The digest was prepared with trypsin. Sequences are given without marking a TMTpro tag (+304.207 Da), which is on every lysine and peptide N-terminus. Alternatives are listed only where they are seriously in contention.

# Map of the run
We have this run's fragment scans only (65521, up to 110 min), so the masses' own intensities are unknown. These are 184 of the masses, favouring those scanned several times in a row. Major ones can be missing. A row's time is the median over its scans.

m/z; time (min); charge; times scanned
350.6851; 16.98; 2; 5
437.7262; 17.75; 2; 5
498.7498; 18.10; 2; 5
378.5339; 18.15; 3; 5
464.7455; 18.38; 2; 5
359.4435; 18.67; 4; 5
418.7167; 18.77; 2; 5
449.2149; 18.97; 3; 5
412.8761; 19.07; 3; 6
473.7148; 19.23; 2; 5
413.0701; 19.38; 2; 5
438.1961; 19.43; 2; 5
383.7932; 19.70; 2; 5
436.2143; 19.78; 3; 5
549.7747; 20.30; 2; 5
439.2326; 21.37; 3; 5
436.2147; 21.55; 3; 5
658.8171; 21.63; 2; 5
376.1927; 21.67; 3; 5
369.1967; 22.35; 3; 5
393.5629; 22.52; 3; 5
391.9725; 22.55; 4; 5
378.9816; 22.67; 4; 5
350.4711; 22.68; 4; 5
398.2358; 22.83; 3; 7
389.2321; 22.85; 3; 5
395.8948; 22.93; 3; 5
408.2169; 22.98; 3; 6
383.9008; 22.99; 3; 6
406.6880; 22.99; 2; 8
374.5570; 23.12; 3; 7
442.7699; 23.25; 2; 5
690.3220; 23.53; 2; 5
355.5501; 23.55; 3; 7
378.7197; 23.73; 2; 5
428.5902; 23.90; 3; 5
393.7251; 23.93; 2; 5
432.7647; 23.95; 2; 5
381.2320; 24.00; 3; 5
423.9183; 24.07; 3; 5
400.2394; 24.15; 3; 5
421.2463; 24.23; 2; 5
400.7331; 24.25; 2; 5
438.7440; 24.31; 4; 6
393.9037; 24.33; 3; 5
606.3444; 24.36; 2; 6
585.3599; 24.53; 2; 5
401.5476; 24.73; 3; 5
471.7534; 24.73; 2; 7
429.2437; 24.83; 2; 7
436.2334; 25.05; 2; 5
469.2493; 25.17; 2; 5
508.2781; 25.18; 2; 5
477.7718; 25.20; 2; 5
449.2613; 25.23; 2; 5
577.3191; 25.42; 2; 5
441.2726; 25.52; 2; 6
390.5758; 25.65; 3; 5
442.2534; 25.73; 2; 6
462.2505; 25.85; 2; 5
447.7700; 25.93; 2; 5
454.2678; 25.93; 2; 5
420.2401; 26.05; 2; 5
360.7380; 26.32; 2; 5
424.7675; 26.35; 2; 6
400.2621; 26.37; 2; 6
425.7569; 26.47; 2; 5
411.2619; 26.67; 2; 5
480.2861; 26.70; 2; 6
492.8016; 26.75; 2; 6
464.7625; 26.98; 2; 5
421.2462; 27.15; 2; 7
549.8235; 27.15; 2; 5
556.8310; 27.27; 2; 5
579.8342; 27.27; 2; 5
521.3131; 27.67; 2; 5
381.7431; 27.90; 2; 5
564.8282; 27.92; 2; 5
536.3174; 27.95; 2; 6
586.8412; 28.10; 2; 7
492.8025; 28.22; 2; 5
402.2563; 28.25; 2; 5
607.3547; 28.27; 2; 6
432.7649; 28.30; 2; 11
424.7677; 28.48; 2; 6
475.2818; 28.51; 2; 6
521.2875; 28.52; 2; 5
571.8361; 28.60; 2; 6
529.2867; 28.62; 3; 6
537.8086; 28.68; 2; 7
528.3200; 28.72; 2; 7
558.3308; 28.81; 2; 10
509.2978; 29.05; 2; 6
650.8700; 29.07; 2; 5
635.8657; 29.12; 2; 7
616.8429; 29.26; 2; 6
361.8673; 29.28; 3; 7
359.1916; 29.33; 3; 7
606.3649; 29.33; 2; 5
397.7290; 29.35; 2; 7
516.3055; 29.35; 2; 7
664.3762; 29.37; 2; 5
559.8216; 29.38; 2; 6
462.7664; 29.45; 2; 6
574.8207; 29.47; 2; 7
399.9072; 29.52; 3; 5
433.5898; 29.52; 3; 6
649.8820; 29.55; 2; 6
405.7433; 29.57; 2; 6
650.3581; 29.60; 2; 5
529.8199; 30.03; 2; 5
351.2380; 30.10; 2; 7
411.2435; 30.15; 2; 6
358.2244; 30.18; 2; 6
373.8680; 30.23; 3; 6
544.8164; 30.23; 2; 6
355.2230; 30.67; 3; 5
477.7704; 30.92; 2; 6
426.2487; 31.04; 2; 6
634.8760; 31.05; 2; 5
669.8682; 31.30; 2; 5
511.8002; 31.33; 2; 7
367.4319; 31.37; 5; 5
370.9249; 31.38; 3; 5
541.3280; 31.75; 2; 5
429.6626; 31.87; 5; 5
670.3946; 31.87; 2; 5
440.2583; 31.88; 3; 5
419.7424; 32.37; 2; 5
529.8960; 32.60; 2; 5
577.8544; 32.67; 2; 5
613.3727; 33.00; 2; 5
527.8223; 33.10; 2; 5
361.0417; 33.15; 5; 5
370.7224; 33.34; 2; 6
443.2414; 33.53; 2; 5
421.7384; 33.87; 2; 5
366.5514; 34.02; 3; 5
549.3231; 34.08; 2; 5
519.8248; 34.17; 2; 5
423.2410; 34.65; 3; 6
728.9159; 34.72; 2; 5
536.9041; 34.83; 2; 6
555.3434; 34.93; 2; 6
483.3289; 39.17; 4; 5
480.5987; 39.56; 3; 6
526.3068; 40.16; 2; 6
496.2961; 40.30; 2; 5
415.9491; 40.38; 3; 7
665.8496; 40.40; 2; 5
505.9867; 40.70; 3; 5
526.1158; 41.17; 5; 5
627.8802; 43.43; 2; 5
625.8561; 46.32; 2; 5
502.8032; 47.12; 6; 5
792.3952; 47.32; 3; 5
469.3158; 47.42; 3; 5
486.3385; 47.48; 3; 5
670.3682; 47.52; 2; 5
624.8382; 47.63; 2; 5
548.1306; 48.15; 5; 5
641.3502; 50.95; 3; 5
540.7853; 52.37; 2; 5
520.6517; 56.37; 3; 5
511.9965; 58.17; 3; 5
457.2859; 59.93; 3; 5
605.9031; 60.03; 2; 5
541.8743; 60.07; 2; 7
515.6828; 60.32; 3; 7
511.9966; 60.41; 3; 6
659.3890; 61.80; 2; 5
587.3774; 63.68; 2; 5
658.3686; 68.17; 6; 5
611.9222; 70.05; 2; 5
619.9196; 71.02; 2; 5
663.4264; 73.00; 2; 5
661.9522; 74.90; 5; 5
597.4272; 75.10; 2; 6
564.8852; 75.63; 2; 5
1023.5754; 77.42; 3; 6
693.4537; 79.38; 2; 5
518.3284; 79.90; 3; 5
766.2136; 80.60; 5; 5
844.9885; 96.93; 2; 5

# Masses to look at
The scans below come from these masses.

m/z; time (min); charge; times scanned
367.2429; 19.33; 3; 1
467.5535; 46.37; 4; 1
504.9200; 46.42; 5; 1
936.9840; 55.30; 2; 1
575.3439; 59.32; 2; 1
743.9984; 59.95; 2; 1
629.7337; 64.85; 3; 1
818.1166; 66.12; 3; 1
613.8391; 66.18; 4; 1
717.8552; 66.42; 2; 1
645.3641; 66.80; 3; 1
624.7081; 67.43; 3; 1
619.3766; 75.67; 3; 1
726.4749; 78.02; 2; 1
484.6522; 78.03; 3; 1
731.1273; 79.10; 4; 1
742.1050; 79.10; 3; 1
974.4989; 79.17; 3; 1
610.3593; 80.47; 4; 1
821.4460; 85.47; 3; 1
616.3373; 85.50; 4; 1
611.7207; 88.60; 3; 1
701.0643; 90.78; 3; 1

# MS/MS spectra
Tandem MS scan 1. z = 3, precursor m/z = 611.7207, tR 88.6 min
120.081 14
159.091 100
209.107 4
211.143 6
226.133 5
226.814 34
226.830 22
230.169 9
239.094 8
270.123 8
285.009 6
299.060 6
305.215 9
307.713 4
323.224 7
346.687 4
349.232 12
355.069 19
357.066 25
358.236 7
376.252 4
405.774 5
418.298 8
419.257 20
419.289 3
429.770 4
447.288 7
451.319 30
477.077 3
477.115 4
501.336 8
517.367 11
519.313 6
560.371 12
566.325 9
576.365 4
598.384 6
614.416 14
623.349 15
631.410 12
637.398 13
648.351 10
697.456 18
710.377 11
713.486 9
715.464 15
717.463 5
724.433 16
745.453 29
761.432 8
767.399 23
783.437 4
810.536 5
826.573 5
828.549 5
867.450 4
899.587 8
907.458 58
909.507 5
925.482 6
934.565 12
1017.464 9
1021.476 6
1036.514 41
Candidates, best first:
* PVITIAPLSWK, 0.99
Matched peaks: 159.091 [imm. W] | 305.215 [whole tag] | 419.257 [y_4(2+)] | 451.319 [y_1] | 501.336 [b_2] | 614.416 [b_3] | 637.398 [y_2] | 697.456 [b_4-H2O] | 715.464 [b_4] | 724.433 [y_3] | 810.536 [b_5-H2O] | 828.549 [b_5] | 899.587 [b_6] | 934.565 [y_5]

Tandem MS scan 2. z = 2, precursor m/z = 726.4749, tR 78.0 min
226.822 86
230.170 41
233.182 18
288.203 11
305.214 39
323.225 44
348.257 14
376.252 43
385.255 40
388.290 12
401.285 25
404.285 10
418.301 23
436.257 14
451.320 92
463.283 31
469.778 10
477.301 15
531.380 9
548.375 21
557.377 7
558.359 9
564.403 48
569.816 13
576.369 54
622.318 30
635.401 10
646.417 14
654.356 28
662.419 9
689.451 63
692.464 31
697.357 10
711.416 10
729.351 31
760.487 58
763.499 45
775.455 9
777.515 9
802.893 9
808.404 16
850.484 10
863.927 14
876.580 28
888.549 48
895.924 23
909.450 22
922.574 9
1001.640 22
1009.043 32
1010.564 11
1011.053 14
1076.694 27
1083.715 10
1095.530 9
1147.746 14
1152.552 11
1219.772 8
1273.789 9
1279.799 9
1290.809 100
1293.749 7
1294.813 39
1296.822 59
Candidates, best first:
* ASLLAQLK, 0.99
Matched peaks: 305.214 [whole tag] | 348.257 [a_1] | 376.252 [b_1] | 451.320 [y_1] | 463.283 [b_2] | 548.375 [a_3] | 558.359 [b_3-H2O] | 564.403 [y_2] | 576.369 [b_3] | 689.451 [b_4] | 692.464 [y_3] | 760.487 [b_5] | 763.499 [y_4] | 876.580 [y_5] | 888.549 [b_6] | 1001.640 [b_7] | 1076.694 [y_7]

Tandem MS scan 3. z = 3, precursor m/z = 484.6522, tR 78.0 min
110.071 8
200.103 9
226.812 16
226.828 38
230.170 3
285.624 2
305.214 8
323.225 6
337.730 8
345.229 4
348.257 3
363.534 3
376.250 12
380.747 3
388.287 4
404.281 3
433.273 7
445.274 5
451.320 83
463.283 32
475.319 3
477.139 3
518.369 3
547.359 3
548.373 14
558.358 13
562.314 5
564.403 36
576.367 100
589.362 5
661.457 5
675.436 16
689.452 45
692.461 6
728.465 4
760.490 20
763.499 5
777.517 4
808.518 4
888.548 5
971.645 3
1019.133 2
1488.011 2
Same neutral mass as scan 2, in a different charge state and at about the same time. Recurring here: that scan's b_3, b_4, b_5, b_6, y_1, y_2, y_3 and y_4.
Candidates, best first:
* ASLLAQLK, 0.99
Matched peaks: 200.103 [AQ internal] | 305.214 [whole tag] | 348.257 [a_1] | 376.250 [b_1] | 445.274 [b_2-H2O] | 451.320 [y_1] | 463.283 [b_2] | 548.373 [a_3] | 558.358 [b_3-H2O] | 564.403 [y_2] | 576.367 [b_3] | 661.457 [a_4] | 675.436 [y_3-NH3] | 689.452 [b_4] | 692.461 [y_3] | 760.490 [b_5] | 763.499 [y_4] | 888.548 [b_6]

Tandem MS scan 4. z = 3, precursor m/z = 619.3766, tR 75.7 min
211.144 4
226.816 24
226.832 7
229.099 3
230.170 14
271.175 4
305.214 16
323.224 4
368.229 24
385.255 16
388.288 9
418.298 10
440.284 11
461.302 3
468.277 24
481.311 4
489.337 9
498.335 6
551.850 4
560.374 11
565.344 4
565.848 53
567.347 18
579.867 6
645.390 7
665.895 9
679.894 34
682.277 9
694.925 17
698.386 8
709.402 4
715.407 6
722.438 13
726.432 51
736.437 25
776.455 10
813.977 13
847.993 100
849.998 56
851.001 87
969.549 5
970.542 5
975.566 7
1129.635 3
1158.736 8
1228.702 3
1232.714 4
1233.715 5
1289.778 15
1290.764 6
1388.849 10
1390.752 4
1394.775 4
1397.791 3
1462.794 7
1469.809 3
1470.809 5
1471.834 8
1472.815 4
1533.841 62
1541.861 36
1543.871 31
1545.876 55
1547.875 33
Candidates, best first:
* YVMKPMLPIR, 0.99
Matched peaks: 271.175 [y_2-NH3] | 305.214 [whole tag] | 368.229 [y_3-NH3] | 385.255 [y_3] | 440.284 [a_1] | 468.277 [b_1] | 481.311 [y_4-NH3] | 498.335 [y_4] | 565.848 [b_4(2+)] | 567.347 [b_2] | 579.867 [y_7(2+)] | 645.390 [y_8(2+)] | 679.894 [b_6(2+)] | 694.925 [y_9(2+)] | 698.386 [b_3] | 709.402 [y_6-NH3] | 726.432 [y_6] | 736.437 [b_7(2+)] | 776.455 [b_8-NH3(2+)] | 1158.736 [y_7] | 1289.778 [y_8] | 1388.849 [y_9]

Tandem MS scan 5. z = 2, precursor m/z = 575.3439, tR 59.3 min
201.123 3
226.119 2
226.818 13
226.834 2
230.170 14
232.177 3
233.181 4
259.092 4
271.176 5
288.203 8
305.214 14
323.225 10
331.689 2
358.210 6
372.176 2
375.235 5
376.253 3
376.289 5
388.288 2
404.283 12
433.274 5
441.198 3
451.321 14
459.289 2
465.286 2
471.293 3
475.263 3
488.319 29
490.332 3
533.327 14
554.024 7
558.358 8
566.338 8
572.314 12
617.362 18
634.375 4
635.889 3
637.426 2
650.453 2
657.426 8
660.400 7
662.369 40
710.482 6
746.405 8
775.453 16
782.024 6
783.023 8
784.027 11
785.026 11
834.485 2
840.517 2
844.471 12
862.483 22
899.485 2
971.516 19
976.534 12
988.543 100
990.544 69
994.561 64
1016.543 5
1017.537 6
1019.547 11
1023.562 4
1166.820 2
Candidates, best first:
* VEELSLR, 0.95
Matched peaks: 271.176 [y_2-NH3] | 288.203 [y_2] | 305.214 [whole tag] | 358.210 [y_3-NH3] | 372.176 [EEL internal] | 375.235 [y_3] | 376.289 [a_1] | 404.283 [b_1] | 471.293 [y_4-NH3] | 488.319 [y_4] | 533.327 [b_2] | 566.338 [prec-H2O(2+)] | 617.362 [y_5] | 634.375 [a_3] | 662.369 [b_3] | 746.405 [y_6] | 775.453 [b_4] | 834.485 [a_5] | 844.471 [b_5-H2O] | 862.483 [b_5]

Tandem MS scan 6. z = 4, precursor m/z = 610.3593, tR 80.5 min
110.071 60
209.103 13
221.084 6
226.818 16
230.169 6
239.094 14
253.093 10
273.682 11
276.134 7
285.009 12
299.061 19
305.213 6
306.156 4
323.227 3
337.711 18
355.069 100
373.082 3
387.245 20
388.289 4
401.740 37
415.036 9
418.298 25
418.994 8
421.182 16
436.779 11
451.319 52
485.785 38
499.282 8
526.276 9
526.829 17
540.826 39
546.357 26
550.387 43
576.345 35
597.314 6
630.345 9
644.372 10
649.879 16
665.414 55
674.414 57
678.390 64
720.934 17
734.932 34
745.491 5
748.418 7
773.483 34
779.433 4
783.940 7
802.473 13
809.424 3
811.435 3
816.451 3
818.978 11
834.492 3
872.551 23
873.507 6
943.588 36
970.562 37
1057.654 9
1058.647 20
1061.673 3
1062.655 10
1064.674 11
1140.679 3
Candidates, best first:
* IQQVVAHAFGIPAHDVK, 0.99
Matched peaks: 110.071 [imm. H] | 209.103 [AH internal] | 253.093 [HD internal] | 276.134 [AFG internal] | 305.213 [whole tag] | 306.156 [PAH internal] | 401.740 [y_4(2+)] | 418.298 [b_1] | 421.182 [PAHD internal] | 451.319 [y_1] | 485.785 [y_6(2+)] | 499.282 [y_11(3+)] | 540.826 [b_7(2+)] | 546.357 [b_2] | 550.387 [y_2] | 576.345 [b_8(2+)] | 630.345 [b_15(3+)] | 644.372 [y_9(2+)] | 649.879 [b_9(2+)] | 665.414 [y_3] | 674.414 [b_3] | 678.390 [b_10(2+)] | 734.932 [b_11(2+)] | 745.491 [a_4] | 748.418 [y_11(2+)] | 773.483 [b_4] | 783.940 [y_12(2+)] | 802.473 [y_4] | 818.978 [b_13(2+)] | 872.551 [b_5] | 873.507 [y_5] | 943.588 [b_6] | 970.562 [y_6]

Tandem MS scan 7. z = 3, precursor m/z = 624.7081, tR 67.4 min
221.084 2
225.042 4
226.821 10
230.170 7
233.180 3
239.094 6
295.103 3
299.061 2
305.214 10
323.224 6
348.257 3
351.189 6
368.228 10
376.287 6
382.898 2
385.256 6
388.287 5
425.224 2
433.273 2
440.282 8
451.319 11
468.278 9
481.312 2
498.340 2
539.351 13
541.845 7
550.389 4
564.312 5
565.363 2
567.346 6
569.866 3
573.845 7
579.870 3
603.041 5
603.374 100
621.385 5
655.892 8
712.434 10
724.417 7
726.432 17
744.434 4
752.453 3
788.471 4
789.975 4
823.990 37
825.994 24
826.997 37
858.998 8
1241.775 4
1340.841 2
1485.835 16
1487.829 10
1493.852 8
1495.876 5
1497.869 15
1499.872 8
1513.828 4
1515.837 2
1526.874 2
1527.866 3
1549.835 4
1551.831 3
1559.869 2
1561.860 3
Relative to scan 4, the neutral mass is about 15.99 Da heavier. The peaks in common include scan 4's b_1, b_2, y_3, y_4, y_6 and y_7(2+). Moved by the same mass, divided by the ion's charge: scan 4's b_4(2+) to 573.845, b_7(2+) to 744.434.
Candidates, best first:
* YVM(ox)KPMLPIR, 0.99
Matched peaks: 305.214 [whole tag] | 368.228 [y_3-NH3] | 385.256 [y_3] | 440.282 [a_1] | 468.278 [b_1] | 481.312 [y_4-NH3] | 498.340 [y_4] | 539.351 [a_2] | 567.346 [b_2] | 573.845 [b_4(2+)] | 579.870 [y_7(2+)] | 603.374 [prec-CH4SO(3+)] | 726.432 [y_6] | 744.434 [b_7(2+)] | 1241.775 [y_8-CH4SO] | 1340.841 [y_9-CH4SO]

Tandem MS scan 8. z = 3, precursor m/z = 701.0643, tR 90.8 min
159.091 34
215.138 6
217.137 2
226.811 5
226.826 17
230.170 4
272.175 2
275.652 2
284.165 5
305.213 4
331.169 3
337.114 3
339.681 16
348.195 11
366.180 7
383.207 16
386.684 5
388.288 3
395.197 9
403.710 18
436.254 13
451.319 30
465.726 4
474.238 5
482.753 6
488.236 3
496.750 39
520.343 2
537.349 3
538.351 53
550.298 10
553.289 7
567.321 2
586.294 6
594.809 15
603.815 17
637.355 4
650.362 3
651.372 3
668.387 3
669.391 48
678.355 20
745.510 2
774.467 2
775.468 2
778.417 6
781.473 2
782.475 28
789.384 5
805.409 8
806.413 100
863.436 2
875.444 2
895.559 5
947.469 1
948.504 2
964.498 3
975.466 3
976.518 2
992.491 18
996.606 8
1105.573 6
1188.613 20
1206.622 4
Candidates, best first:
* MNQQWLTILMSK, 0.99
Matched peaks: 159.091 [imm. W] | 215.138 [LT internal] | 305.213 [whole tag] | 436.254 [b_1] | 451.319 [y_1] | 520.343 [y_2-H2O] | 538.351 [y_2] | 550.298 [b_2] | 650.362 [a_3] | 669.391 [y_3] | 678.355 [b_3] | 778.417 [a_4] | 782.475 [y_4] | 789.384 [b_4-NH3] | 806.413 [b_4] | 895.559 [y_5] | 964.498 [a_5] | 975.466 [b_5-NH3] | 992.491 [b_5] | 996.606 [y_6] | 1105.573 [b_6] | 1188.613 [b_7-H2O] | 1206.622 [b_7]

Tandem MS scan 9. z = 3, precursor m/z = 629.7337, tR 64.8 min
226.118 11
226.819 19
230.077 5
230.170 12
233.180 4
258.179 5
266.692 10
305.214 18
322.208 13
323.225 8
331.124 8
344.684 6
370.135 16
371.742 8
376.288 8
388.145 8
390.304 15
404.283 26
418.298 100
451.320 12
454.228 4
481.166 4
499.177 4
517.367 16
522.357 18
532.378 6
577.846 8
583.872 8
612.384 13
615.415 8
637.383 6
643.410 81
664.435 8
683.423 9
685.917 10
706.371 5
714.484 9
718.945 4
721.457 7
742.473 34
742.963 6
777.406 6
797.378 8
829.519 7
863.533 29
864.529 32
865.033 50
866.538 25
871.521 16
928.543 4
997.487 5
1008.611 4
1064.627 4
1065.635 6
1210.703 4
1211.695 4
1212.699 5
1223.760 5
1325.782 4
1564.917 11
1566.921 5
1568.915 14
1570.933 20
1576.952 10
Candidates, best first:
* VIFGPKDAK, 0.99
Matched peaks: 305.214 [whole tag] | 376.288 [a_1] | 404.283 [b_1] | 451.320 [y_1] | 517.367 [b_2] | 522.357 [y_2] | 583.872 [y_5(2+)] | 612.384 [y_6(2+)] | 637.383 [y_3] | 664.435 [b_3] | 683.423 [b_7(2+)] | 685.917 [y_7(2+)] | 718.945 [b_8(2+)] | 721.457 [b_4] | 1223.760 [y_6]

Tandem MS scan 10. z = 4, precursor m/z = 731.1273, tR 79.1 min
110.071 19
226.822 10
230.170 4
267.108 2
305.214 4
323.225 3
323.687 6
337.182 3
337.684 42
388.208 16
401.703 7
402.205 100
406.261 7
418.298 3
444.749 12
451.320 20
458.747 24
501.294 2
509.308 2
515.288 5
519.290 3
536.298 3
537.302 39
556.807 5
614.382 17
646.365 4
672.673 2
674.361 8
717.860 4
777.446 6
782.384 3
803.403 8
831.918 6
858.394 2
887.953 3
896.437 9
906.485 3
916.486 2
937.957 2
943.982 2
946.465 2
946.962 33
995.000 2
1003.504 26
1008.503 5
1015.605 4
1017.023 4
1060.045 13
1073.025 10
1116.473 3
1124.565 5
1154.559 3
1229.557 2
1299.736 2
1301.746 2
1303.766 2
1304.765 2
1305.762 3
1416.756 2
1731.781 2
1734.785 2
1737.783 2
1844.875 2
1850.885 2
Candidates, best first:
* TMHEIITEVERNEEEYYK, 0.99
Matched peaks: 110.071 [imm. H] | 267.108 [HE internal] | 305.214 [whole tag] | 337.684 [b_3(2+)] | 402.205 [b_4(2+)] | 406.261 [b_1] | 451.320 [y_1] | 458.747 [b_5(2+)] | 509.308 [a_2] | 515.288 [b_6(2+)] | 519.290 [b_2-H2O] | 537.302 [b_2] | 556.807 [b_7-H2O(2+)] | 614.382 [y_2] | 646.365 [a_3] | 672.673 [b_14(3+)] | 674.361 [b_3] | 717.860 [y_8(2+)] | 777.446 [y_3] | 782.384 [y_9(2+)] | 803.403 [b_4] | 831.918 [y_10(2+)] | 896.437 [y_11(2+)] | 906.485 [y_4] | 916.486 [b_5] | 937.957 [y_12-H2O(2+)] | 943.982 [b_13(2+)] | 946.962 [y_12(2+)] | 995.000 [y_13-NH3(2+)] | 1003.504 [y_13(2+)] | 1008.503 [b_14(2+)] | 1060.045 [y_14(2+)] | 1073.025 [b_15(2+)] | 1124.565 [y_15(2+)] | 1154.559 [b_16(2+)]

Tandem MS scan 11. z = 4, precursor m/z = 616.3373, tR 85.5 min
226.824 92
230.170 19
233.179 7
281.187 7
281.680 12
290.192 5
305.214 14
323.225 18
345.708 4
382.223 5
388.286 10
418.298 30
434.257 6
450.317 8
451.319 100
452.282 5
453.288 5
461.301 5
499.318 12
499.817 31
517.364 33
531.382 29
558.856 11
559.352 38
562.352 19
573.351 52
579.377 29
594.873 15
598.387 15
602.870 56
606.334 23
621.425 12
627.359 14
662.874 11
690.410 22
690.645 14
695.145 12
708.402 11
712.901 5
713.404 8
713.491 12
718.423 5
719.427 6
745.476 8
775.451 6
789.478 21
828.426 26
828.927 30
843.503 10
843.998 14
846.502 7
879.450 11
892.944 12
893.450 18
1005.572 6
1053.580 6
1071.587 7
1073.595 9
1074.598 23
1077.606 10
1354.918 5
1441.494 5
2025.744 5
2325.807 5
Candidates, best first:
* ELVEALDHLTDDEVQK, 0.99
Matched peaks: 281.680 [y_2-NH3(2+)] | 290.192 [y_2(2+)] | 305.214 [whole tag] | 434.257 [b_1] | 451.319 [y_1] | 562.352 [y_2-NH3] | 579.377 [y_2] | 606.334 [b_8(2+)] | 662.874 [b_9(2+)] | 713.404 [b_10(2+)] | 775.451 [b_4] | 789.478 [y_4-H2O] | 828.426 [b_12(2+)] | 828.927 [b_12(2+)+i] | 892.944 [b_13(2+)] | 893.450 [b_13(2+)+i] | 1074.598 [b_7]

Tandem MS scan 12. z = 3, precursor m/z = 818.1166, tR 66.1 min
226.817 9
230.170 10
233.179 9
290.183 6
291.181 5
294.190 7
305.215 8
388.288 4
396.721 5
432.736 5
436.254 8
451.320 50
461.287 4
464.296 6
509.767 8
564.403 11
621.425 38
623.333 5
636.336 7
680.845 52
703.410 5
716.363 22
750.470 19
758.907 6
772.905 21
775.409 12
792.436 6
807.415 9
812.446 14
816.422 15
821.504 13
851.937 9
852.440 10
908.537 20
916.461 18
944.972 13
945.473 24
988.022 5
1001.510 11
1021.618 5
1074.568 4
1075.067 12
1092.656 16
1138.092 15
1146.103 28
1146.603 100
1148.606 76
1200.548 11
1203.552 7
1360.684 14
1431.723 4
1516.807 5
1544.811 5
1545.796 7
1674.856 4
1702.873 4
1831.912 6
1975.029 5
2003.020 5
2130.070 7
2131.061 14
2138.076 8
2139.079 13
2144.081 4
Candidates, best first:
* MAERPEVQDALSAEGLK, 0.99
Matched peaks: 305.215 [whole tag] | 396.721 [b_4(2+)] | 436.254 [b_1] | 451.320 [y_1] | 509.767 [b_6(2+)] | 564.403 [y_2] | 621.425 [y_3] | 623.333 [b_8(2+)] | 636.336 [b_3] | 680.845 [b_9(2+)] | 716.363 [b_10(2+)] | 750.470 [y_4] | 772.905 [b_11(2+)] | 775.409 [b_4-NH3] | 792.436 [b_4] | 807.415 [b_12-H2O(2+)] | 812.446 [prec-NH3(3+)] | 816.422 [b_12(2+)] | 821.504 [y_5] | 851.937 [b_13(2+)] | 852.440 [b_13(2+)+i] | 908.537 [y_6] | 916.461 [b_14(2+)] | 944.972 [b_15(2+)] | 945.473 [b_15(2+)+i] | 1001.510 [b_16(2+)] | 1021.618 [y_7] | 1092.656 [y_8] | 1360.684 [b_9] | 1431.723 [b_10] | 1516.807 [a_11] | 1544.811 [b_11] | 1702.873 [b_13] | 1831.912 [b_14]

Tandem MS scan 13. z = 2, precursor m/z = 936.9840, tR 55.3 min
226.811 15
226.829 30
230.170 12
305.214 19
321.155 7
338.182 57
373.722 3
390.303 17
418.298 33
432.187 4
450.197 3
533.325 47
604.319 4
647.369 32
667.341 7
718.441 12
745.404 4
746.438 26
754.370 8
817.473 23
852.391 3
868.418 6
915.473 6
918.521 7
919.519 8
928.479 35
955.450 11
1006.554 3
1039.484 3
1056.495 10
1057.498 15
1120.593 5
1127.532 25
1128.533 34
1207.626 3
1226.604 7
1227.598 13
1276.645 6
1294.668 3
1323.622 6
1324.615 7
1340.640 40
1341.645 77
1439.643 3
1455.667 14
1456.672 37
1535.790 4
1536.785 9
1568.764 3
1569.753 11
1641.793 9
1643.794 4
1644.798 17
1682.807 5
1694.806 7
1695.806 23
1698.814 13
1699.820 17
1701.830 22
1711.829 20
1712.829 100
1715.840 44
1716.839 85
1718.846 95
Candidates, best first:
* LDNVATSNSSIEYR, 0.99
Matched peaks: 305.214 [whole tag] | 321.155 [y_2-NH3] | 338.182 [y_2] | 390.303 [a_1] | 418.298 [b_1] | 450.197 [y_3-NH3] | 533.325 [b_2] | 647.369 [b_3] | 667.341 [y_5] | 718.441 [a_4] | 746.438 [b_4] | 754.370 [y_6] | 817.473 [b_5] | 868.418 [y_7] | 918.521 [b_6] | 919.519 [b_6+i] | 928.479 [prec-NH3(2+)] | 955.450 [y_8] | 1056.495 [y_9] | 1127.532 [y_10] | 1128.533 [y_10+i] | 1226.604 [y_11] | 1276.645 [b_10-NH3] | 1323.622 [y_12-NH3] | 1324.615 [y_12-NH3+i] | 1340.640 [y_12] | 1455.667 [y_13] | 1535.790 [b_12]

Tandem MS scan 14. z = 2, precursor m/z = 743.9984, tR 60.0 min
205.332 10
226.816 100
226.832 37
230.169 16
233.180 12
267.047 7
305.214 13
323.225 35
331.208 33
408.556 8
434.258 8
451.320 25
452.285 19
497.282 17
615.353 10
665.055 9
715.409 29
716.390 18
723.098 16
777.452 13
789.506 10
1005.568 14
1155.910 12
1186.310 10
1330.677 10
Candidates, best first: unknown

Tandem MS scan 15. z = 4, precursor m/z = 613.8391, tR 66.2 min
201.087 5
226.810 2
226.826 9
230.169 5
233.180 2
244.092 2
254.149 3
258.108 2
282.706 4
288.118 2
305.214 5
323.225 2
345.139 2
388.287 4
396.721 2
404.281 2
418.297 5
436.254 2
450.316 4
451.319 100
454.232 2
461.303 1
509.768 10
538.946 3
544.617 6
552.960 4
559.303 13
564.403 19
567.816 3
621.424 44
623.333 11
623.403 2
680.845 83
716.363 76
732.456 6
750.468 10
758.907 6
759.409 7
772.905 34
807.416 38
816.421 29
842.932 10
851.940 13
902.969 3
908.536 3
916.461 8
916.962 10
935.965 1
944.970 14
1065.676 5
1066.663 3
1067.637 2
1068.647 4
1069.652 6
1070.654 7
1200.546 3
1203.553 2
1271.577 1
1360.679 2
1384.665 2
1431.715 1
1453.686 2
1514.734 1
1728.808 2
The same neutral mass as scan 12, in a different charge state and at about the same time. Shared peaks include scan 12's b_13(2+), b_14(2+), b_15(2+), y_1, y_2, y_3, y_4 and y_6.
Candidates, best first:
* MAERPEVQDALSAEGLK, 0.99
Matched peaks: 201.087 [AE internal] | 244.092 [QD internal] | 258.108 [AEG internal] | 282.706 [y_2(2+)] | 288.118 [SAE internal] | 305.214 [whole tag] | 345.139 [SAEG internal] | 396.721 [b_4(2+)] | 436.254 [b_1] | 451.319 [y_1] | 454.232 [PEVQ internal] | 509.768 [b_6(2+)] | 559.303 [b_7(2+)] | 564.403 [y_2] | 621.424 [y_3] | 623.333 [b_8(2+)] | 680.845 [b_9(2+)] | 716.363 [b_10(2+)] | 732.456 [y_4-H2O] | 750.468 [y_4] | 772.905 [b_11(2+)] | 807.416 [b_12-H2O(2+)] | 816.421 [b_12(2+)] | 842.932 [b_13-H2O(2+)] | 851.940 [b_13(2+)] | 908.536 [y_6] | 916.461 [b_14(2+)] | 916.962 [b_14(2+)+i] | 935.965 [b_15-H2O(2+)] | 944.970 [b_15(2+)] | 1360.679 [b_9] | 1431.715 [b_10]

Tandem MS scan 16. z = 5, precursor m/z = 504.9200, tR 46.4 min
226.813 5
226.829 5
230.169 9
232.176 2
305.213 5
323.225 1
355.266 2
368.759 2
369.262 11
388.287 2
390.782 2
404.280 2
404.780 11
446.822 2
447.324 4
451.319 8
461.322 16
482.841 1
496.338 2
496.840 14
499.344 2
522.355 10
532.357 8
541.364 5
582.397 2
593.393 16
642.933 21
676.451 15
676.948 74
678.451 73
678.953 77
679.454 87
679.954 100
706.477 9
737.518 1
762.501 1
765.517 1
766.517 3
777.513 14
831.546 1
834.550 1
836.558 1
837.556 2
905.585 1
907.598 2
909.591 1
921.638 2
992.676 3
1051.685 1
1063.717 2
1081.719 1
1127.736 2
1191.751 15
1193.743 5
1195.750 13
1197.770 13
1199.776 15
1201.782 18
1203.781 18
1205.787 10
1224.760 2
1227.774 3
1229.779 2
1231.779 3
Candidates, best first:
* KALHLLSLIENSAAK, 0.80
Matched peaks: 305.213 [whole tag] | 369.262 [b_1(2+)] | 404.780 [b_2(2+)] | 451.319 [y_1] | 461.322 [b_3(2+)] | 522.355 [y_2] | 593.393 [y_3] | 642.933 [b_6(2+)] | 737.518 [b_1] | 921.638 [b_3]

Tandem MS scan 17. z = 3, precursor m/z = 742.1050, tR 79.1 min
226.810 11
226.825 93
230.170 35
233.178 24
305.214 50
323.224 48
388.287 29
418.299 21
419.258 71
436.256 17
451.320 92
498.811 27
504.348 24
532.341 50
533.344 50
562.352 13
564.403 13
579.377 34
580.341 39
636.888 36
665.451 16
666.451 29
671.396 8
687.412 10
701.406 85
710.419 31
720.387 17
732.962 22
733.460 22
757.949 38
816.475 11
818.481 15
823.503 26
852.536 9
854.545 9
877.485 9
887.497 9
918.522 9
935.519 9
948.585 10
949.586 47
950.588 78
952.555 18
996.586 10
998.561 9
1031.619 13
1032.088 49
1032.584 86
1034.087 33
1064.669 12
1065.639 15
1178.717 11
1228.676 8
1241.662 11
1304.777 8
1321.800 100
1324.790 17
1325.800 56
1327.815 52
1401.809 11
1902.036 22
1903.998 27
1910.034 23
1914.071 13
Candidates, best first:
* MKQYLELMQK, 0.99
Matched peaks: 305.214 [whole tag] | 436.256 [b_1] | 451.320 [y_1] | 498.811 [b_3(2+)] | 562.352 [y_2-NH3] | 579.377 [y_2] | 580.341 [b_4(2+)] | 636.888 [b_5(2+)] | 701.406 [b_6(2+)] | 710.419 [y_3] | 757.949 [b_7(2+)] | 823.503 [y_4] | 887.497 [b_9(2+)] | 935.519 [y_5-NH3] | 952.555 [y_5] | 1065.639 [y_6] | 1401.809 [b_6]

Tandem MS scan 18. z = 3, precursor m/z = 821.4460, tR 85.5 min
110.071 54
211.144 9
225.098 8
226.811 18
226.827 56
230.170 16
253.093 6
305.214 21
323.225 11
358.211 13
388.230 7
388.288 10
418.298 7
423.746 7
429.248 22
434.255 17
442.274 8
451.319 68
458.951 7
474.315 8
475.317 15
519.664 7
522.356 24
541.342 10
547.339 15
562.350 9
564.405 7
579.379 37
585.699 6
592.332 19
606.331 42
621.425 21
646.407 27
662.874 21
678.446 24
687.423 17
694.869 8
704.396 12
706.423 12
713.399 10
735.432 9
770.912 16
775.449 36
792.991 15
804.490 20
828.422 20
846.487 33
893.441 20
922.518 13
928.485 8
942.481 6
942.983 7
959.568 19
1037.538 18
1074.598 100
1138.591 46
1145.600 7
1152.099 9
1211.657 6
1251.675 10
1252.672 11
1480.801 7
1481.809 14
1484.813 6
The same neutral mass as scan 11, at another charge and at about the same time. Recurring here: scan 11's b_4, b_7, b_8(2+), b_9(2+), b_10(2+), b_12(2+), y_1 and y_2.
Candidates, best first:
* ELVEALDHLTDDEVQK, 0.99
Matched peaks: 110.071 [imm. H] | 225.098 [DH-CO internal] | 253.093 [DH internal] | 305.214 [whole tag] | 434.255 [b_1] | 451.319 [y_1] | 547.339 [b_2] | 562.350 [y_2-NH3] | 579.379 [y_2] | 606.331 [b_8(2+)] | 646.407 [b_3] | 662.874 [b_9(2+)] | 678.446 [y_3] | 694.869 [y_9(2+)] | 704.396 [b_10-H2O(2+)] | 713.399 [b_10(2+)] | 770.912 [b_11(2+)] | 775.449 [b_4] | 828.422 [b_12(2+)] | 846.487 [b_5] | 922.518 [y_5] | 942.481 [b_14(2+)] | 942.983 [b_14(2+)+i] | 959.568 [b_6] | 1037.538 [y_6] | 1074.598 [b_7] | 1138.591 [y_7] | 1211.657 [b_8] | 1251.675 [y_8] | 1252.672 [y_8+i]

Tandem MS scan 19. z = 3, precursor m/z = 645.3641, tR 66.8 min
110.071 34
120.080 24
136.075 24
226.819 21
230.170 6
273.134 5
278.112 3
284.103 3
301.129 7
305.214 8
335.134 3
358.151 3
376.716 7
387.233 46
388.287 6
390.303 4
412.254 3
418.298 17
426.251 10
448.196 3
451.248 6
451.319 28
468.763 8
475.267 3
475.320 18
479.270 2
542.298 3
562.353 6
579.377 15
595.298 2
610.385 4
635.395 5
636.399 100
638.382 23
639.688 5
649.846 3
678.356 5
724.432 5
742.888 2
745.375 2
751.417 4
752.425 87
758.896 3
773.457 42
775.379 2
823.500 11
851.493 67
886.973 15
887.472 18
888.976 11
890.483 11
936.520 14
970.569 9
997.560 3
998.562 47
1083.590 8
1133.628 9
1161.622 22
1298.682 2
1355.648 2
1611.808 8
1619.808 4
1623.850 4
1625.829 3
Candidates, best first:
* LGYNVFYHGQK, 0.99
Matched peaks: 110.071 [imm. H] | 120.080 [imm. F] | 136.075 [imm. Y] | 273.134 [YH-CO internal] | 278.112 [YN internal] | 301.129 [YH internal] | 305.214 [whole tag] | 335.134 [GYN internal] | 358.151 [YHG internal] | 387.233 [y_4(2+)] | 390.303 [a_1] | 418.298 [b_1] | 448.196 [FYH internal] | 451.319 [y_1] | 468.763 [y_5(2+)] | 475.320 [b_2] | 542.298 [y_6(2+)] | 562.353 [y_2-NH3] | 579.377 [y_2] | 610.385 [a_3] | 636.399 [y_3] | 638.382 [b_3] | 639.688 [prec-NH3(3+)] | 649.846 [b_8(2+)] | 678.356 [b_9(2+)] | 724.432 [a_4] | 752.425 [b_4] | 758.896 [y_10(2+)] | 773.457 [y_4] | 823.500 [a_5] | 851.493 [b_5] | 936.520 [y_5] | 970.569 [a_6] | 998.562 [b_6] | 1083.590 [y_6] | 1133.628 [a_7] | 1161.622 [b_7] | 1298.682 [b_8]

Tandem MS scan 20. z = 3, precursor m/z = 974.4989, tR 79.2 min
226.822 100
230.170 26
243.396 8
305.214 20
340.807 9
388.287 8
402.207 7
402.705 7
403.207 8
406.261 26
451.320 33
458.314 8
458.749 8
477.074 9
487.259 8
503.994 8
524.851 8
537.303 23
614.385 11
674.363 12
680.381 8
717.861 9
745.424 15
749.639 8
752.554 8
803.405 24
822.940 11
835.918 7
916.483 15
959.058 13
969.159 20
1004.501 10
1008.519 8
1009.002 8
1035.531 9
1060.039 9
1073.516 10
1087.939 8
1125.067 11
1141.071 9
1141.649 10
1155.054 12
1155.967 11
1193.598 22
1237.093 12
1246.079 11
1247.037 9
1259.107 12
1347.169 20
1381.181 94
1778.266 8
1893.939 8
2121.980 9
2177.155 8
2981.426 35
The same neutral mass as scan 10, in a different charge state and at about the same time. Recurring here: scan 10's b_4, b_4(2+), b_5, b_5(2+), y_1, y_2, y_8(2+) and y_14(2+).
Candidates, best first:
* TMHEIITEVERNEEEYYK, 0.99
Matched peaks: 305.214 [whole tag] | 402.207 [b_4(2+)] | 406.261 [b_1] | 451.320 [y_1] | 458.749 [b_5(2+)] | 537.303 [b_2] | 614.385 [y_2] | 674.363 [b_3] | 717.861 [y_8(2+)] | 803.405 [b_4] | 916.483 [b_5] | 1035.531 [y_5] | 1060.039 [y_14(2+)]

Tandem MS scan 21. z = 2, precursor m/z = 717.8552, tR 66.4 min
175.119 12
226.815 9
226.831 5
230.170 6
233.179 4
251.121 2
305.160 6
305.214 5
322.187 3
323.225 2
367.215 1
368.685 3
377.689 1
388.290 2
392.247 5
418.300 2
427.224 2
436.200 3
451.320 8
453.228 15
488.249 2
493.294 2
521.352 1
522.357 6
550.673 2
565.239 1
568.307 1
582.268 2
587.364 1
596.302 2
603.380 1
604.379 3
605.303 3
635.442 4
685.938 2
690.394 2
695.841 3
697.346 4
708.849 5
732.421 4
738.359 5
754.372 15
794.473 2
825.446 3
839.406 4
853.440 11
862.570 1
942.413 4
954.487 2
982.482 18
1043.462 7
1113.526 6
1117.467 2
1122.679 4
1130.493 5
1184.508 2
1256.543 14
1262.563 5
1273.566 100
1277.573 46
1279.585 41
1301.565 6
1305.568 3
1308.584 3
Candidates, best first: no confident match

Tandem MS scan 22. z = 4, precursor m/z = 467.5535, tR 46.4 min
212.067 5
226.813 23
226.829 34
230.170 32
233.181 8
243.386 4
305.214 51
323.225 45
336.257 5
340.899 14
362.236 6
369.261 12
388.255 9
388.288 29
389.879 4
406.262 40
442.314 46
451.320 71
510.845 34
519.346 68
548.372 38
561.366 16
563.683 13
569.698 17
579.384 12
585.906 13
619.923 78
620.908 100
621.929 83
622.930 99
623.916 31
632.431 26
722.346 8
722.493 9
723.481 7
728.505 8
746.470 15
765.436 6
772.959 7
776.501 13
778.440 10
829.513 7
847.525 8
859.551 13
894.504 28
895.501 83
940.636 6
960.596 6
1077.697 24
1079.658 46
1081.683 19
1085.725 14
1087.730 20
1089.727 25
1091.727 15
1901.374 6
Candidates, best first:
* TLINTHKK, 0.99
Matched peaks: 305.214 [whole tag] | 340.899 [y_3(3+)] | 406.262 [b_1] | 442.314 [y_2(2+)] | 451.320 [y_1] | 510.845 [y_3(2+)] | 519.346 [b_2] | 561.366 [y_4(2+)] | 632.431 [b_3] | 746.470 [b_4] | 829.513 [b_5-H2O] | 847.525 [b_5]

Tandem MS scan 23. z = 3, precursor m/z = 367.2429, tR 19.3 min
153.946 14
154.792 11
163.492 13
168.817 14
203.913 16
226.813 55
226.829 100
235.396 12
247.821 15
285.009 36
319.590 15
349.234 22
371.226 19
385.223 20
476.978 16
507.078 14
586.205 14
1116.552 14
Candidates, best first: none found

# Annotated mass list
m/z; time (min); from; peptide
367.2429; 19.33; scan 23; not assigned
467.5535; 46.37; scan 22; TLINTHKK
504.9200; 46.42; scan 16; KALHLLSLIENSAAK (uncertain)
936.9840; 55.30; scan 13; LDNVATSNSSIEYR
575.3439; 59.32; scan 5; VEELSLR
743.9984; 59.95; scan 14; not assigned
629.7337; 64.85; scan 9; VIFGPKDAK
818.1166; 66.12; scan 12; MAERPEVQDALSAEGLK
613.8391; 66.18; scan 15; MAERPEVQDALSAEGLK
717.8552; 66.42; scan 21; not assigned
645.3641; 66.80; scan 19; LGYNVFYHGQK
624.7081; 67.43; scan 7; YVM(ox)KPMLPIR
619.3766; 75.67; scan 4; YVMKPMLPIR
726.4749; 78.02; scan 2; ASLLAQLK
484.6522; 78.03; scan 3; ASLLAQLK
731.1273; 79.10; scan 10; TMHEIITEVERNEEEYYK
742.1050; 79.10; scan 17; MKQYLELMQK
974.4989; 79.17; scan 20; TMHEIITEVERNEEEYYK
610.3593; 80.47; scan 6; IQQVVAHAFGIPAHDVK
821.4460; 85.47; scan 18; ELVEALDHLTDDEVQK
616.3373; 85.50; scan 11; ELVEALDHLTDDEVQK
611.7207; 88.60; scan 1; PVITIAPLSWK
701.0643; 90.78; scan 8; MNQQWLTILMSK